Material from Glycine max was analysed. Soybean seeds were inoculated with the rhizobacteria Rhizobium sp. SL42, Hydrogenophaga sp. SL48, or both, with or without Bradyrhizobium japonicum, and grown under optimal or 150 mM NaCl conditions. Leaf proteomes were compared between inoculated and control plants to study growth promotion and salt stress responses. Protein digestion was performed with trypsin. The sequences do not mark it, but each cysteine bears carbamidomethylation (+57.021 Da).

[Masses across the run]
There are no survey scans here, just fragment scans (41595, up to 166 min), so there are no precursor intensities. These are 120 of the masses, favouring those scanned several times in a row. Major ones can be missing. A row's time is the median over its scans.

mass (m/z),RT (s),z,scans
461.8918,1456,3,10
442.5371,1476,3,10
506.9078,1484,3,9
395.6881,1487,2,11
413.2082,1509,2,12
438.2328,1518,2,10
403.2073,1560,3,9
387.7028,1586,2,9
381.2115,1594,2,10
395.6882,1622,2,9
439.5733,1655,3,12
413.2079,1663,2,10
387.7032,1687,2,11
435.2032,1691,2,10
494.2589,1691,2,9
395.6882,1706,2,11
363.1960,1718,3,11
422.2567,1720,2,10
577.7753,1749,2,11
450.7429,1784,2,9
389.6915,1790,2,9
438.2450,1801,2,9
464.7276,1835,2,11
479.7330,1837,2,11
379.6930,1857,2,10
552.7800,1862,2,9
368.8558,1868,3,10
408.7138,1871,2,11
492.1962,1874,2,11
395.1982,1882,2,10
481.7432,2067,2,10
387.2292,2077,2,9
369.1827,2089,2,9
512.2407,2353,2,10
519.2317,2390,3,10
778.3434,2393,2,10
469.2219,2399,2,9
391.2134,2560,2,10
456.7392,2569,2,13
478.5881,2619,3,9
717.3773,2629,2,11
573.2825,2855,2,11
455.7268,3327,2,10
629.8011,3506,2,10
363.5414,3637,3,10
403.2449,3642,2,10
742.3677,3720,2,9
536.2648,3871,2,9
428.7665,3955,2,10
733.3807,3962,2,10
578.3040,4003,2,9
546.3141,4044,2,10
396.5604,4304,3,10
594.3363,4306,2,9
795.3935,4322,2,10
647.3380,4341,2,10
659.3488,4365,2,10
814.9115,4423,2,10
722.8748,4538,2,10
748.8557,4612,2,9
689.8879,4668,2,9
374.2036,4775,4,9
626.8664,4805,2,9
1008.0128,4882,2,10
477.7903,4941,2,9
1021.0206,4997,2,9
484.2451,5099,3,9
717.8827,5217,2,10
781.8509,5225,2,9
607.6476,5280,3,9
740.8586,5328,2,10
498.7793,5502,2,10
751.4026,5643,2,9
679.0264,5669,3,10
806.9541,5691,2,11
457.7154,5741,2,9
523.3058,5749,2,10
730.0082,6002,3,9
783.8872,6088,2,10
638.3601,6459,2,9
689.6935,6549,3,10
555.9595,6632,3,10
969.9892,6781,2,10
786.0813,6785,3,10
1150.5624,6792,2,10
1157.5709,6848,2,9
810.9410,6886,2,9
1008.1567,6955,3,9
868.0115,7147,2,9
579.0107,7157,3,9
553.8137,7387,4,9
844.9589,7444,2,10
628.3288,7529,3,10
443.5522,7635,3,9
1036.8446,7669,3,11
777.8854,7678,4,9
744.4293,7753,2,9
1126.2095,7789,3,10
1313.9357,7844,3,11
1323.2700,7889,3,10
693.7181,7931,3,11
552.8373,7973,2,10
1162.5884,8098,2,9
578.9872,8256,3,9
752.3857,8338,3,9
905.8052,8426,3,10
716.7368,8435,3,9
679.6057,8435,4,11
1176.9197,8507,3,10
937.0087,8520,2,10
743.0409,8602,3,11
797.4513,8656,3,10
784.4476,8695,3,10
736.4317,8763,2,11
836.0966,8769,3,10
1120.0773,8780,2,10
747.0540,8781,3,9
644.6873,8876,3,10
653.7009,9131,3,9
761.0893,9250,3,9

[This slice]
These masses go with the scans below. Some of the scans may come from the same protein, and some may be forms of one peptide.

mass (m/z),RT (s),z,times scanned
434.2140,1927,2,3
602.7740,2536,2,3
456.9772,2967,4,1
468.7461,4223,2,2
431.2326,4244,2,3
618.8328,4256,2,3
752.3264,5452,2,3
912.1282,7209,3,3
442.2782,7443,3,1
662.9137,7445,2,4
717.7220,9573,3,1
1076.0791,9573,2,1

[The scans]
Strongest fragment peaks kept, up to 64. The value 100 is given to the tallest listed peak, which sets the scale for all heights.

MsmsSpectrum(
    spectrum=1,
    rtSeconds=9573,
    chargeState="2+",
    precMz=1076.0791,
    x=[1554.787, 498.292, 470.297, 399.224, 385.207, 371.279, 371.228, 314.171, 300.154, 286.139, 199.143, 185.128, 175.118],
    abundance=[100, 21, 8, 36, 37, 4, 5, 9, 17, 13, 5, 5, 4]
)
Candidates:
  VVDALVPLAEMFQYVSTLR | 0.90
Source protein: Elongation factor G-2, chloroplastic (fusA2, I1K0K6)
Assigned peaks:
175.118  y1
1554.787  y13
199.143  b2
314.171  b3
385.207  b4
498.292  b5
470.297  a5
185.128  int(AL)
286.139  int(VDA)
300.154  int(DAL)
399.224  int(VDAL)

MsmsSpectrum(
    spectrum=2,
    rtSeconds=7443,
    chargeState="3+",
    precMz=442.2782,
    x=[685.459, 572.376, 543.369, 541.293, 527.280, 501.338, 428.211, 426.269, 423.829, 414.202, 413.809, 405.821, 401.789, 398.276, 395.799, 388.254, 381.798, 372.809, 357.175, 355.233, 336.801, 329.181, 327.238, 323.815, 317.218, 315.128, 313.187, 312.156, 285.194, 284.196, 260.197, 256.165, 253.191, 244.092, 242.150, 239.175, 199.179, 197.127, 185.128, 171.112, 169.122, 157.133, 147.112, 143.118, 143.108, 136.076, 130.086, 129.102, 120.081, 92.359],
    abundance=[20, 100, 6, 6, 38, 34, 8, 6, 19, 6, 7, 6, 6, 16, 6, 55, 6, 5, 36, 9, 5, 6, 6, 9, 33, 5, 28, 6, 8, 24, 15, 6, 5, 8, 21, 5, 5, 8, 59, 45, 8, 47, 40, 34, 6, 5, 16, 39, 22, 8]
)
Candidates:
  VALAGDIIALAGLK | 0.99
Source protein: Elongation factor G-2, chloroplastic (fusA2, I1K0K6) (or a close relative)
Assigned peaks:
147.112  y1
260.197  y2
317.218  y3
388.254  y4
501.338  y5
572.376  y6
685.459  y7
171.112  b2
284.196  b3
355.233  b4
527.280  b6
129.102  y1-H2O
130.086  y1-NH3
143.118  a2
327.238  a4
157.133  int(AL-CO)
185.128  int(AL)
242.150  int(LAG)
244.092  int(AGD)
256.165  int(ALA)
313.187  int(ALAG)
357.175  int(LAGD)

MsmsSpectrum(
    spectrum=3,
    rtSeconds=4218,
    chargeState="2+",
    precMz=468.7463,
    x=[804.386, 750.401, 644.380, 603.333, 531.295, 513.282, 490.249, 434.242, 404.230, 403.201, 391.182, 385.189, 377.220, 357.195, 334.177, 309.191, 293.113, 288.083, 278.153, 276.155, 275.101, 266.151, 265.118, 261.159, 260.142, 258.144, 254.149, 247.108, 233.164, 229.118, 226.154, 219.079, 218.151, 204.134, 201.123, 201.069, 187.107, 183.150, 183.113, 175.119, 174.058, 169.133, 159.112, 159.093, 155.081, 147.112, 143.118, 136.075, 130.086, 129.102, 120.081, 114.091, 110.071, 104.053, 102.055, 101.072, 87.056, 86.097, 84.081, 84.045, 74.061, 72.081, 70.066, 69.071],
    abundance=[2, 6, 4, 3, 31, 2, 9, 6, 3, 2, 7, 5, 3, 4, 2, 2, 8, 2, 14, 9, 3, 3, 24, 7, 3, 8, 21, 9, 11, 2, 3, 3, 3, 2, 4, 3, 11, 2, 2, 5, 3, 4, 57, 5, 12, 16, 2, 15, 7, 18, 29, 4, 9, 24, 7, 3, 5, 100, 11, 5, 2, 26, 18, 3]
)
Candidates:
  EYIPGVMK | 0.99
Source protein: Elongation factor G-2, chloroplastic (fusA2, I1K0K6) (or a close relative)
Assigned peaks:
147.112  y1
278.153  y2
377.220  y3
434.242  y4
531.295  y5
266.151  y5++
644.380  y6
293.113  b2
129.102  y1-H2O
130.086  y1-NH3
260.142  y2-H2O
275.101  b2-H2O
102.055  a1
265.118  a2
155.081  int(PG)
254.149  int(PGV)
385.189  int(PGVM)
70.066  imm(P)
72.081  imm(V)
84.045  imm(E-H2O)
84.081  imm(K-NH3)
86.097  imm(L/I)
104.053  imm(M)
136.075  imm(Y)

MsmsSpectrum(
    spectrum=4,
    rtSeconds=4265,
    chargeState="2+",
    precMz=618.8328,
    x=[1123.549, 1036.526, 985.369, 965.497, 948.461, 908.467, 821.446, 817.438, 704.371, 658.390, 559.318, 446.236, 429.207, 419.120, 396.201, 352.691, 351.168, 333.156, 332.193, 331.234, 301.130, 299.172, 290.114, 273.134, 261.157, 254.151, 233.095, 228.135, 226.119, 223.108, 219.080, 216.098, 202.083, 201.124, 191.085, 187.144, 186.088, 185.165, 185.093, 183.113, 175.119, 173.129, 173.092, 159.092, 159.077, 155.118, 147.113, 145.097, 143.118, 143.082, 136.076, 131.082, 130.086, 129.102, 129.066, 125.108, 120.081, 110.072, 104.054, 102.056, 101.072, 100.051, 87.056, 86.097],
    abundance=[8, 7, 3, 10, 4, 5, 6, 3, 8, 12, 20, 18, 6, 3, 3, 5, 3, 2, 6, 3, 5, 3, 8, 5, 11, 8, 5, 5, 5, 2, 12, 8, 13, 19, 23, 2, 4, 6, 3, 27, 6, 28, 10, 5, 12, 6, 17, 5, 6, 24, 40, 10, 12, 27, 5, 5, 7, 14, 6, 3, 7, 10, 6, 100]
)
Candidates:
  LSAGSYVLNANK | 0.99
Source protein: Elongation factor G-2, chloroplastic (fusA2, I1K0K6)
Assigned peaks:
147.113  y1
261.157  y2
332.193  y3
446.236  y4
559.318  y5
658.390  y6
821.446  y7
965.497  y9
201.124  b2
129.102  y1-H2O
130.086  y1-NH3
429.207  y4-NH3
183.113  b2-H2O
254.151  b3-H2O
173.129  a2
101.072  int(AG-CO)
129.066  int(AG)
131.082  int(SA-CO)
159.077  int(SA)
186.088  int(NA)
216.098  int(SAG)
228.135  int(LN)
299.172  int(LNA)
86.097  imm(L/I)
87.056  imm(N)
136.076  imm(Y)

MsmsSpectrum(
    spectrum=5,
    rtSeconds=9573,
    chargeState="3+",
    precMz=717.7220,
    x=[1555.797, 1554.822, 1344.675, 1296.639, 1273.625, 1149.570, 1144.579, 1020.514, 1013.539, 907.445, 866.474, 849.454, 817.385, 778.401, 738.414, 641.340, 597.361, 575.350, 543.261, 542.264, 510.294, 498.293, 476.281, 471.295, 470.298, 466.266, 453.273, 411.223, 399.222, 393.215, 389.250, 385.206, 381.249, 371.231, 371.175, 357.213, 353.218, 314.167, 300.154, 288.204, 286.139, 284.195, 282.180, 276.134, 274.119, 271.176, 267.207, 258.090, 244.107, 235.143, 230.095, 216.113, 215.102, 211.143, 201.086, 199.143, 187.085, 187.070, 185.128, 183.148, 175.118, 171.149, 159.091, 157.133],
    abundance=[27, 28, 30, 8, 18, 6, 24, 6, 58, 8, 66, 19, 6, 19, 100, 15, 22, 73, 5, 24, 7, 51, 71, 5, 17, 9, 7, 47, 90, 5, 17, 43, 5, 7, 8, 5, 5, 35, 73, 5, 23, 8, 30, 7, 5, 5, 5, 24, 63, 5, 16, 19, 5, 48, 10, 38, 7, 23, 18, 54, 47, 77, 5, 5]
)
Same neutral mass as scan 1, in a different charge state and at about the same time. Shared peaks include that scan's b2, b3, b4, b5 and y1.
Candidates:
  VVDALVPLAEMFQYVSTLR | 0.99
Source protein: Elongation factor G-2, chloroplastic (fusA2, I1K0K6)
Assigned peaks:
175.118  y1
288.204  y2
389.250  y3
476.281  y4
575.350  y5
738.414  y6
866.474  y7
1013.539  y8
1144.579  y9
1273.625  y10
1344.675  y11
199.143  b2
314.167  b3
385.206  b4
498.293  b5
597.361  b6
271.176  y2-NH3
849.454  y7-NH3
171.149  a2
357.213  a4
470.298  a5
157.133  int(AL-CO)
183.148  int(PL-CO)
185.128  int(AL)
187.070  int(DA)
201.086  int(AE)
211.143  int(PL)
215.102  int(VD)
276.134  int(FQ)
282.180  int(PLA)
284.195  int(ALV)
286.139  int(VDA)
300.154  int(DAL)
381.249  int(ALVP)
399.222  int(VDAL)
411.223  int(PLAE)
542.264  int(PLAEM)
Likely also present: GWIPCLEFELEHGFVYR, 3+, precursor 718.02. Ions: b2 244.107, y5 641.340, y6 778.401, y7 907.445, y9 1149.570, y10 1296.639

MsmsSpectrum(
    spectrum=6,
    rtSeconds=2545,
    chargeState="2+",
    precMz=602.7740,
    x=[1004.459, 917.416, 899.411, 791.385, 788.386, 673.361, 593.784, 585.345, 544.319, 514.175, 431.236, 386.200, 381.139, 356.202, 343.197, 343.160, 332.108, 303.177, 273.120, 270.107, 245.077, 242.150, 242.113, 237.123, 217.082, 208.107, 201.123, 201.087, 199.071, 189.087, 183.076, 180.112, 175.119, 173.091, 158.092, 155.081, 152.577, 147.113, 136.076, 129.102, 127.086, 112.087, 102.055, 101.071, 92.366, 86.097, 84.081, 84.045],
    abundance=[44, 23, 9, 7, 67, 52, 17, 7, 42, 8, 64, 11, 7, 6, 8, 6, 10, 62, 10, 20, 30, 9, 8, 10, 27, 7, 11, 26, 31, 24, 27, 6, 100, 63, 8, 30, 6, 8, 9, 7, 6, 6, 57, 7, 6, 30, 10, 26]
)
Candidates:
  EASEDEIQGAR | 0.99
Source protein: Uncharacterized protein (LOC100803419, I1JCJ8)
Assigned peaks:
175.119  y1
303.177  y3
431.236  y4
544.319  y5
673.361  y6
788.386  y7
1004.459  y9
201.087  b2
158.092  y1-NH3
899.411  y8-H2O
183.076  b2-H2O
270.107  b3-H2O
514.175  b5-H2O
102.055  a1
173.091  a2
189.087  int(SE-CO)
199.071  int(SE-H2O)
217.082  int(SE)
242.150  int(IQ)
245.077  int(ED)
332.108  int(SED)
84.045  imm(E-H2O)
86.097  imm(L/I)
101.071  imm(Q)
112.087  imm(R-NH3)

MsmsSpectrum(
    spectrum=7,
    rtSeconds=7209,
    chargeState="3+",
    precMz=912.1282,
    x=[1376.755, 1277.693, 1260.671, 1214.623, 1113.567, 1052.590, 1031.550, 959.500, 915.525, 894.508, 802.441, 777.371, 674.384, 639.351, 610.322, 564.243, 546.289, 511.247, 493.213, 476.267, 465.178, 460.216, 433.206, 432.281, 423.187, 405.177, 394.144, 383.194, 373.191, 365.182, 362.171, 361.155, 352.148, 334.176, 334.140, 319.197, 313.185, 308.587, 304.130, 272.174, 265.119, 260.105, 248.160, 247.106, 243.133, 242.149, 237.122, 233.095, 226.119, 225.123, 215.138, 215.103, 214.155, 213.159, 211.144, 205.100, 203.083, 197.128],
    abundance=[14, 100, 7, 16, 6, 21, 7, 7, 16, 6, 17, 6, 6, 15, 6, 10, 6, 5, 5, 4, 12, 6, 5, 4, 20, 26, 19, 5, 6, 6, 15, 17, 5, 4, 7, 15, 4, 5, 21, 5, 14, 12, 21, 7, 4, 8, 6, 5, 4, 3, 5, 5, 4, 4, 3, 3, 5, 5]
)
Candidates:
  ASYTMQLAMFDVVPQHIQNQLATK | 0.90
Source protein: Elongation factor G-2, chloroplastic (fusA2, I1K0K6) (or a close relative)
Assigned peaks:
248.160  y2
319.197  y3
432.281  y4
674.384  y6
802.441  y7
915.525  y8
1052.590  y9
1277.693  y11
639.351  y11++
1376.755  y12
423.187  b4
1260.671  y11-NH3
304.130  b3-H2O
405.177  b4-H2O
197.128  int(VP)
203.083  int(AM)
205.100  int(TM-CO)
214.155  int(QL-CO)
215.103  int(DV)
226.119  int(PQ)
233.095  int(TM)
237.122  int(YT-CO)
242.149  int(QL)
247.106  int(YT-H2O)
260.105  int(MQ)
265.119  int(YT)
313.185  int(QLA)
334.140  int(SYT-H2O)
352.148  int(SYT)
361.155  int(TMQ)
362.171  int(FDV)
373.191  int(MQL)
394.144  int(MFD)
465.178  int(AMFD)
493.213  int(MFDV)

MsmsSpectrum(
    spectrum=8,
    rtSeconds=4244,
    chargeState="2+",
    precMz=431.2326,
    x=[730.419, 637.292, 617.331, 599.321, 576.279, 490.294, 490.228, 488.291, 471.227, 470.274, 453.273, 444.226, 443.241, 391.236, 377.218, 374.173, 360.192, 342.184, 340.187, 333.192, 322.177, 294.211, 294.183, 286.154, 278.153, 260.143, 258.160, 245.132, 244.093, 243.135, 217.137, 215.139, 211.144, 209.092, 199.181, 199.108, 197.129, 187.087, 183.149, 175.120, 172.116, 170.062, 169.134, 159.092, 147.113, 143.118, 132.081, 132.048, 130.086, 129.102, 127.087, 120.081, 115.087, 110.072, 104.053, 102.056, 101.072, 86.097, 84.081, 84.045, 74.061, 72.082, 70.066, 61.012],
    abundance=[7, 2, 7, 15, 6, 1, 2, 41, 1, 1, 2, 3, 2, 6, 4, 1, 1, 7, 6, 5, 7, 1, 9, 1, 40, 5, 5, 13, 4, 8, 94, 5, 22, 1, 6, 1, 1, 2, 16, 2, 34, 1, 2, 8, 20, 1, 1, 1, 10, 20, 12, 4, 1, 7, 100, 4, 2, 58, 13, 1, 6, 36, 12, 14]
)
Candidates:
  MLEPIMK | 0.99
Source protein: Elongation factor G-2, chloroplastic (fusA2, I1K0K6) (or a close relative)
Assigned peaks:
147.113  y1
278.153  y2
391.236  y3
488.291  y4
617.331  y5
730.419  y6
245.132  b2
374.173  b3
471.227  b4
129.102  y1-H2O
130.086  y1-NH3
260.143  y2-H2O
599.321  y5-H2O
217.137  a2
183.149  int(PI-CO)
211.144  int(PI)
215.139  int(LE-CO)
243.135  int(LE)
322.177  int(LEP-H2O)
340.187  int(LEP)
342.184  int(PIM)
453.273  int(LEPI)
70.066  imm(P)
84.045  imm(E-H2O)
84.081  imm(K-NH3)
86.097  imm(L/I)
102.056  imm(E)
104.053  imm(M)

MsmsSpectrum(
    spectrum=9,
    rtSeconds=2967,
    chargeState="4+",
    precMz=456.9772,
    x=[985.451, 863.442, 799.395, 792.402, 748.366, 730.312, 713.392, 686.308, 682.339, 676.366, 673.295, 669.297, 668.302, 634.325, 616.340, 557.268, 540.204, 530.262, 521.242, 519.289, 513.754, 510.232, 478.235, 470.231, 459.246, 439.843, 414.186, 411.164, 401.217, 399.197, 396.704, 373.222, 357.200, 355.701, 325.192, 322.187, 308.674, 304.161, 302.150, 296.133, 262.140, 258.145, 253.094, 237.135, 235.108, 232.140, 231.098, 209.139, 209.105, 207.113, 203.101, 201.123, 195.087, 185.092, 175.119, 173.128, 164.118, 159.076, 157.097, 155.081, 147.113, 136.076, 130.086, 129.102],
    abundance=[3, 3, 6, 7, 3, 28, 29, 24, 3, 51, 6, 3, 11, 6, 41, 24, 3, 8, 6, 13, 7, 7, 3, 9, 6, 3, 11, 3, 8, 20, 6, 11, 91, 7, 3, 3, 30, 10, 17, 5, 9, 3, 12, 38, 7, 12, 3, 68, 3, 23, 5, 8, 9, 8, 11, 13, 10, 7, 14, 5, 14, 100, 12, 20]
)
Candidates:
  YAGHKPSVDAIESAHDK | 0.99
Source protein: Uncharacterized protein (LOC100803419, I1JCJ8)
Assigned peaks:
147.113  y1
262.140  y2
399.197  y3
470.231  y4
557.268  y5
686.308  y6
799.395  y7
985.451  y9
235.108  b2
478.235  b9++
513.754  b10++
129.102  y1-H2O
130.086  y1-NH3
668.302  y6-H2O
207.113  a2
296.133  int(SAH)
411.164  int(SAHD)
136.076  imm(Y)

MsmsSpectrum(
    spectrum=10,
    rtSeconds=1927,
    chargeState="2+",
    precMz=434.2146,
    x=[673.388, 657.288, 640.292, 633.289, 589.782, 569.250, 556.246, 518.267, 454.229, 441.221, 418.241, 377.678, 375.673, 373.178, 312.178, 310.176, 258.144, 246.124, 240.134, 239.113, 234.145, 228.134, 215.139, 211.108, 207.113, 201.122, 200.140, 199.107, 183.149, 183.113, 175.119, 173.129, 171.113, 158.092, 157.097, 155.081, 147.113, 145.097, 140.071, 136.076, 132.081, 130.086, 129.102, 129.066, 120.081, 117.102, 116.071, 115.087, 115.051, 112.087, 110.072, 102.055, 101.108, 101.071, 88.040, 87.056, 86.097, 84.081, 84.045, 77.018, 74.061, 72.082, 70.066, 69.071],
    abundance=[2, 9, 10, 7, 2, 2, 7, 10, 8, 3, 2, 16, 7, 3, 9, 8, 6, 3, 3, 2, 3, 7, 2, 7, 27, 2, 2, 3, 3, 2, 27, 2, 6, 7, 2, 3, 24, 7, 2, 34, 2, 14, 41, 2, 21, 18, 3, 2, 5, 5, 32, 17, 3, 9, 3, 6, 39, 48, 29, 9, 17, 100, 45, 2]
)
Candidates:
  VQADGSYK | 0.98
Source protein: Costars domain-containing protein (LOC100813695, I1KQX7)
Assigned peaks:
147.113  y1
310.176  y2
454.229  y4
569.250  y5
640.292  y6
228.134  b2
129.102  y1-H2O
130.086  y1-NH3
375.673  y7-H2O++
211.108  b2-NH3
200.140  a2
72.082  imm(V)
84.045  imm(Q-NH3)
84.081  imm(K-NH3)
88.040  imm(D)
101.071  imm(Q)
101.108  imm(K)
136.076  imm(Y)

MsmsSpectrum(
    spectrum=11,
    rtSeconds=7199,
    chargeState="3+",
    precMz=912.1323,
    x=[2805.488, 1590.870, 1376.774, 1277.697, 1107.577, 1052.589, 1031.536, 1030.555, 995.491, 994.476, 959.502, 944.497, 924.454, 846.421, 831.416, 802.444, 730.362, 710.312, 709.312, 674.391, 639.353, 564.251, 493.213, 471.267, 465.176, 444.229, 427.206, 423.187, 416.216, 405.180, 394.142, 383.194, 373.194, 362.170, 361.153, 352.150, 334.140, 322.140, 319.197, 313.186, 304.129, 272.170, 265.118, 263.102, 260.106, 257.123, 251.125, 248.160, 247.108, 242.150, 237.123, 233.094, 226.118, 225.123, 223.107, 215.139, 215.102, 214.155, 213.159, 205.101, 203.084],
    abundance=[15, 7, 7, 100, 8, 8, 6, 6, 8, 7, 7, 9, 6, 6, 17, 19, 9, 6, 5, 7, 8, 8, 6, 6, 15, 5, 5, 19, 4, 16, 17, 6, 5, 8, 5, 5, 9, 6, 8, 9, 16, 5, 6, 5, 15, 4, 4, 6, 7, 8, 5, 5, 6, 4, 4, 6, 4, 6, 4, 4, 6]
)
The same precursor as scan 7 and at about the same time. The peaks in common include scan 7's y2, y3, y6, y7, y9, y11, y11++ and y12.
Candidates:
  ASYTMQLAMFDVVPQHIQNQLATK | 0.90
Source protein: Elongation factor G-2, chloroplastic (fusA2, I1K0K6) (or a close relative)
Assigned peaks:
248.160  y2
319.197  y3
674.391  y6
802.444  y7
1052.589  y9
1277.697  y11
639.353  y11++
1376.774  y12
1590.870  y14
322.140  b3
423.187  b4
304.129  b3-H2O
405.180  b4-H2O
203.084  int(AM)
205.101  int(TM-CO)
214.155  int(QL-CO)
215.102  int(DV)
226.118  int(PQ)
233.094  int(TM)
237.123  int(YT-CO)
242.150  int(QL)
247.108  int(YT-H2O)
260.106  int(MQ)
263.102  int(FD)
265.118  int(YT)
313.186  int(QLA)
334.140  int(SYT-H2O)
352.150  int(SYT)
361.153  int(TMQ)
362.170  int(FDV)
373.194  int(MQL)
394.142  int(MFD)
444.229  int(MQLA)
493.213  int(MFDV)

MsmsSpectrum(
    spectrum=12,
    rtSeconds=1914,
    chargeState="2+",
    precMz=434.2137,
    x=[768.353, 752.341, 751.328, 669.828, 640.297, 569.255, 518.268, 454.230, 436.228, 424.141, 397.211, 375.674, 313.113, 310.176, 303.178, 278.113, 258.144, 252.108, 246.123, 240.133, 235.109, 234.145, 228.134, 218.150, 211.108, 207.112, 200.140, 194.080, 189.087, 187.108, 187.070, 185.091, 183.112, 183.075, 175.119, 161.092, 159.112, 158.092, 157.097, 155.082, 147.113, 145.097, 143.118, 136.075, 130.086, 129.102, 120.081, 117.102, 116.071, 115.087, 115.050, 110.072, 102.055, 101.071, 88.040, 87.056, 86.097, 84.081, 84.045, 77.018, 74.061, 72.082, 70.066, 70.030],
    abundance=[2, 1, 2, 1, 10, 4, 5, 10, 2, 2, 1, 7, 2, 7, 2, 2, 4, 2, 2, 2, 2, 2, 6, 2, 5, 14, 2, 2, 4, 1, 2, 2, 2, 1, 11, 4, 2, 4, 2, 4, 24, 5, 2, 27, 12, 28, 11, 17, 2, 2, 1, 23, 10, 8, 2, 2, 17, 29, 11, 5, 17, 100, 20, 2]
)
Same precursor as scan 10 and at about the same time. Shared peaks include that scan's b2, y1, y2, y4, y5 and y6.
Candidates:
  VQADGSYK | 0.99
Source protein: Costars domain-containing protein (LOC100813695, I1KQX7)
Assigned peaks:
147.113  y1
310.176  y2
397.211  y3
454.230  y4
569.255  y5
640.297  y6
768.353  y7
228.134  b2
129.102  y1-H2O
130.086  y1-NH3
751.328  y7-NH3
375.674  y7-H2O++
211.108  b2-NH3
200.140  a2
187.070  int(AD)
72.082  imm(V)
84.045  imm(Q-NH3)
84.081  imm(K-NH3)
88.040  imm(D)
101.071  imm(Q)
136.075  imm(Y)

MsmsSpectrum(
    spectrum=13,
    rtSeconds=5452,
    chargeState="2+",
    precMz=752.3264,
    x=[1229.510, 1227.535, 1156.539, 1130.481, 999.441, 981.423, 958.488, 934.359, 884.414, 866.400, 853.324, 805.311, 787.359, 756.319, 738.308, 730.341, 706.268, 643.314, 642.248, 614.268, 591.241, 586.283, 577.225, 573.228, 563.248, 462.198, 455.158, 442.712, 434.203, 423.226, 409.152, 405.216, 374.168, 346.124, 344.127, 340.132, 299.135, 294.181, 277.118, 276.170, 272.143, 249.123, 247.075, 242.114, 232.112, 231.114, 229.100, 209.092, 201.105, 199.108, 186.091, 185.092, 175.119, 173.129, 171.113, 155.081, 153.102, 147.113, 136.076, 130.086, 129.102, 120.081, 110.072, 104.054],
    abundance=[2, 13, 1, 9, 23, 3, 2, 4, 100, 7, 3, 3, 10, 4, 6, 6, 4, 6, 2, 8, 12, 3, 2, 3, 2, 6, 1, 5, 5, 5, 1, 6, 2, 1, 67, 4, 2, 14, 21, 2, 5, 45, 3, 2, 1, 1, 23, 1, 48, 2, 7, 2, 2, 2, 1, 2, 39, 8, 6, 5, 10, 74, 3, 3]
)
Candidates:
  FEPMDPGSGYEFK | 0.99
Source protein: Elongation factor G-2, chloroplastic (fusA2, I1K0K6) (or a close relative)
Assigned peaks:
147.113  y1
294.181  y2
423.226  y3
586.283  y4
643.314  y5
730.341  y6
787.359  y7
884.414  y8
442.712  y8++
999.441  y9
1130.481  y10
1227.535  y11
614.268  y11++
277.118  b2
374.168  b3
129.102  y1-H2O
130.086  y1-NH3
276.170  y2-H2O
405.216  y3-H2O
866.400  y8-H2O
981.423  y9-H2O
249.123  a2
155.081  int(PG)
201.105  int(PM-CO)
229.100  int(PM)
242.114  int(PGS)
247.075  int(MD)
299.135  int(PGSG)
344.127  int(PMD)
462.198  int(PGSGY)
591.241  int(PGSGYE)
104.054  imm(M)
120.081  imm(F)
136.076  imm(Y)

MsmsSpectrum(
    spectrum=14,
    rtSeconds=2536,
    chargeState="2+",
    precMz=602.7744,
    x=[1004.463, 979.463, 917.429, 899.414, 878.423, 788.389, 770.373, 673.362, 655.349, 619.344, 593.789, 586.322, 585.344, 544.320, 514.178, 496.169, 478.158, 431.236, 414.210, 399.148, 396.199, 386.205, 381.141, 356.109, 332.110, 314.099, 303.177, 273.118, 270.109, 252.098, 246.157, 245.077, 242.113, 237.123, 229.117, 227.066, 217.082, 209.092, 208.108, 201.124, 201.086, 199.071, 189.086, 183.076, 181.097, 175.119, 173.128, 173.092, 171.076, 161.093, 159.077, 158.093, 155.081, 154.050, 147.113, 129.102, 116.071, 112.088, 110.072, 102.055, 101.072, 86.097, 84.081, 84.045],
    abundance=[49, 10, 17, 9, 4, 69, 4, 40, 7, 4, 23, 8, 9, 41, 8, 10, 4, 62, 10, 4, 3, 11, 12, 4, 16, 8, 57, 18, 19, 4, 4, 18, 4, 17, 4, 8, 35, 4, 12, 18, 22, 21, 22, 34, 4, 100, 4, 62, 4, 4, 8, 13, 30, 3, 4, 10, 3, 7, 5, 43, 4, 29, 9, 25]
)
The same precursor as scan 6 and at about the same time. Shared peaks include that scan's b2, y1, y3, y4, y5, y6, y7 and y9.
Candidates:
  EASEDEIQGAR | 0.99
Source protein: Uncharacterized protein (LOC100803419, I1JCJ8)
Assigned peaks:
175.119  y1
246.157  y2
303.177  y3
431.236  y4
544.320  y5
673.362  y6
788.389  y7
917.429  y8
1004.463  y9
201.086  b2
158.093  y1-NH3
414.210  y4-NH3
655.349  y6-H2O
770.373  y7-H2O
899.414  y8-H2O
183.076  b2-H2O
270.109  b3-H2O
399.148  b4-H2O
514.178  b5-H2O
102.055  a1
173.092  a2
159.077  int(AS)
189.086  int(SE-CO)
199.071  int(SE-H2O)
217.082  int(SE)
227.066  int(ED-H2O)
245.077  int(ED)
314.099  int(SED-H2O)
332.110  int(SED)
84.045  imm(E-H2O)
86.097  imm(L/I)
101.072  imm(Q)
112.088  imm(R-NH3)

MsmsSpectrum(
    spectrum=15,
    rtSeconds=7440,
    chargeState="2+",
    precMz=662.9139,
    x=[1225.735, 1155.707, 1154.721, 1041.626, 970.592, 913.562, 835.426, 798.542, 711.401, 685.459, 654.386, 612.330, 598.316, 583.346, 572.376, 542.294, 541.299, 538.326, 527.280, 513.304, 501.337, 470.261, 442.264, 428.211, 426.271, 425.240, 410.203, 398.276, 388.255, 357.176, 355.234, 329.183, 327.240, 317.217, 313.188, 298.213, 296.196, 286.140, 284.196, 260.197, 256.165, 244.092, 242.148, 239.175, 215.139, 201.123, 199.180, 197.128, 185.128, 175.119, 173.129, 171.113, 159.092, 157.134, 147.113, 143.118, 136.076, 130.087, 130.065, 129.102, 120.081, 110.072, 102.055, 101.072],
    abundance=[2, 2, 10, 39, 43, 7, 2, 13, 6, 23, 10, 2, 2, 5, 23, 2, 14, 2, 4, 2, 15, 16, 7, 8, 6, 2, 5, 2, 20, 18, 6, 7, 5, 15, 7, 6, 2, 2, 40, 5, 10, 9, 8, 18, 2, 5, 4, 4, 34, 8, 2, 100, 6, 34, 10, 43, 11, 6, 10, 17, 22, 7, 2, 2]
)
Same neutral mass as scan 2, in a different charge state and at about the same time. Recurring here: scan 2's b6, y1, y2, y3, y4, y5, y6 and y7.
Candidates:
  VALAGDIIALAGLK | 0.99
Source protein: Elongation factor G-2, chloroplastic (fusA2, I1K0K6) (or a close relative)
Assigned peaks:
147.113  y1
260.197  y2
317.217  y3
388.255  y4
501.337  y5
572.376  y6
685.459  y7
798.542  y8
913.562  y9
970.592  y10
1041.626  y11
1154.721  y12
171.113  b2
284.196  b3
355.234  b4
527.280  b6
129.102  y1-H2O
130.087  y1-NH3
143.118  a2
327.240  a4
157.134  int(AL-CO)
185.128  int(AL)
242.148  int(LAG)
244.092  int(AGD)
256.165  int(ALA)
286.140  int(GDI)
298.213  int(IIA)
313.188  int(ALAG)
357.176  int(LAGD)

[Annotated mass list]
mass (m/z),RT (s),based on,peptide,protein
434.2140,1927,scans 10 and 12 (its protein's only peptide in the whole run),VQADGSYK,Costars domain-containing protein (I1KQX7) (rests on one peptide)
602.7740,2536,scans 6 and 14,EASEDEIQGAR,Uncharacterized protein (I1JCJ8)
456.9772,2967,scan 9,YAGHKPSVDAIESAHDK,Uncharacterized protein (I1JCJ8)
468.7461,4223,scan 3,EYIPGVMK,fusA2 (or a close relative)
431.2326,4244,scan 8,MLEPIMK,fusA2 (or a close relative)
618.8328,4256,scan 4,LSAGSYVLNANK,fusA2
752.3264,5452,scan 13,FEPMDPGSGYEFK,fusA2 (or a close relative)
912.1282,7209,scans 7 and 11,ASYTMQLAMFDVVPQHIQNQLATK,fusA2 (or a close relative)
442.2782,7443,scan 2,VALAGDIIALAGLK,fusA2 (or a close relative)
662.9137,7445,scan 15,VALAGDIIALAGLK,fusA2 (or a close relative)
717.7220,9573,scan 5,VVDALVPLAEMFQYVSTLR,fusA2
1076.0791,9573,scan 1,VVDALVPLAEMFQYVSTLR,fusA2

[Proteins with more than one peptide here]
- Scans 1, 2, 3, 4, 5, 7, 8, 11, 13 and 15: 7 peptides of Elongation factor G-2, chloroplastic (fusA2, I1K0K6). These scans cover residues 419-430, 452-465, 597-609, 620-627, 684-690, 726-744 and 751-774 of its 780 residues. 5 of the peptides could also come from a close relative.
- Scans 6, 9 and 14: 2 peptides of Uncharacterized protein (LOC100803419, I1JCJ8). These scans cover residues 101-111 and 118-134 of its 281 residues.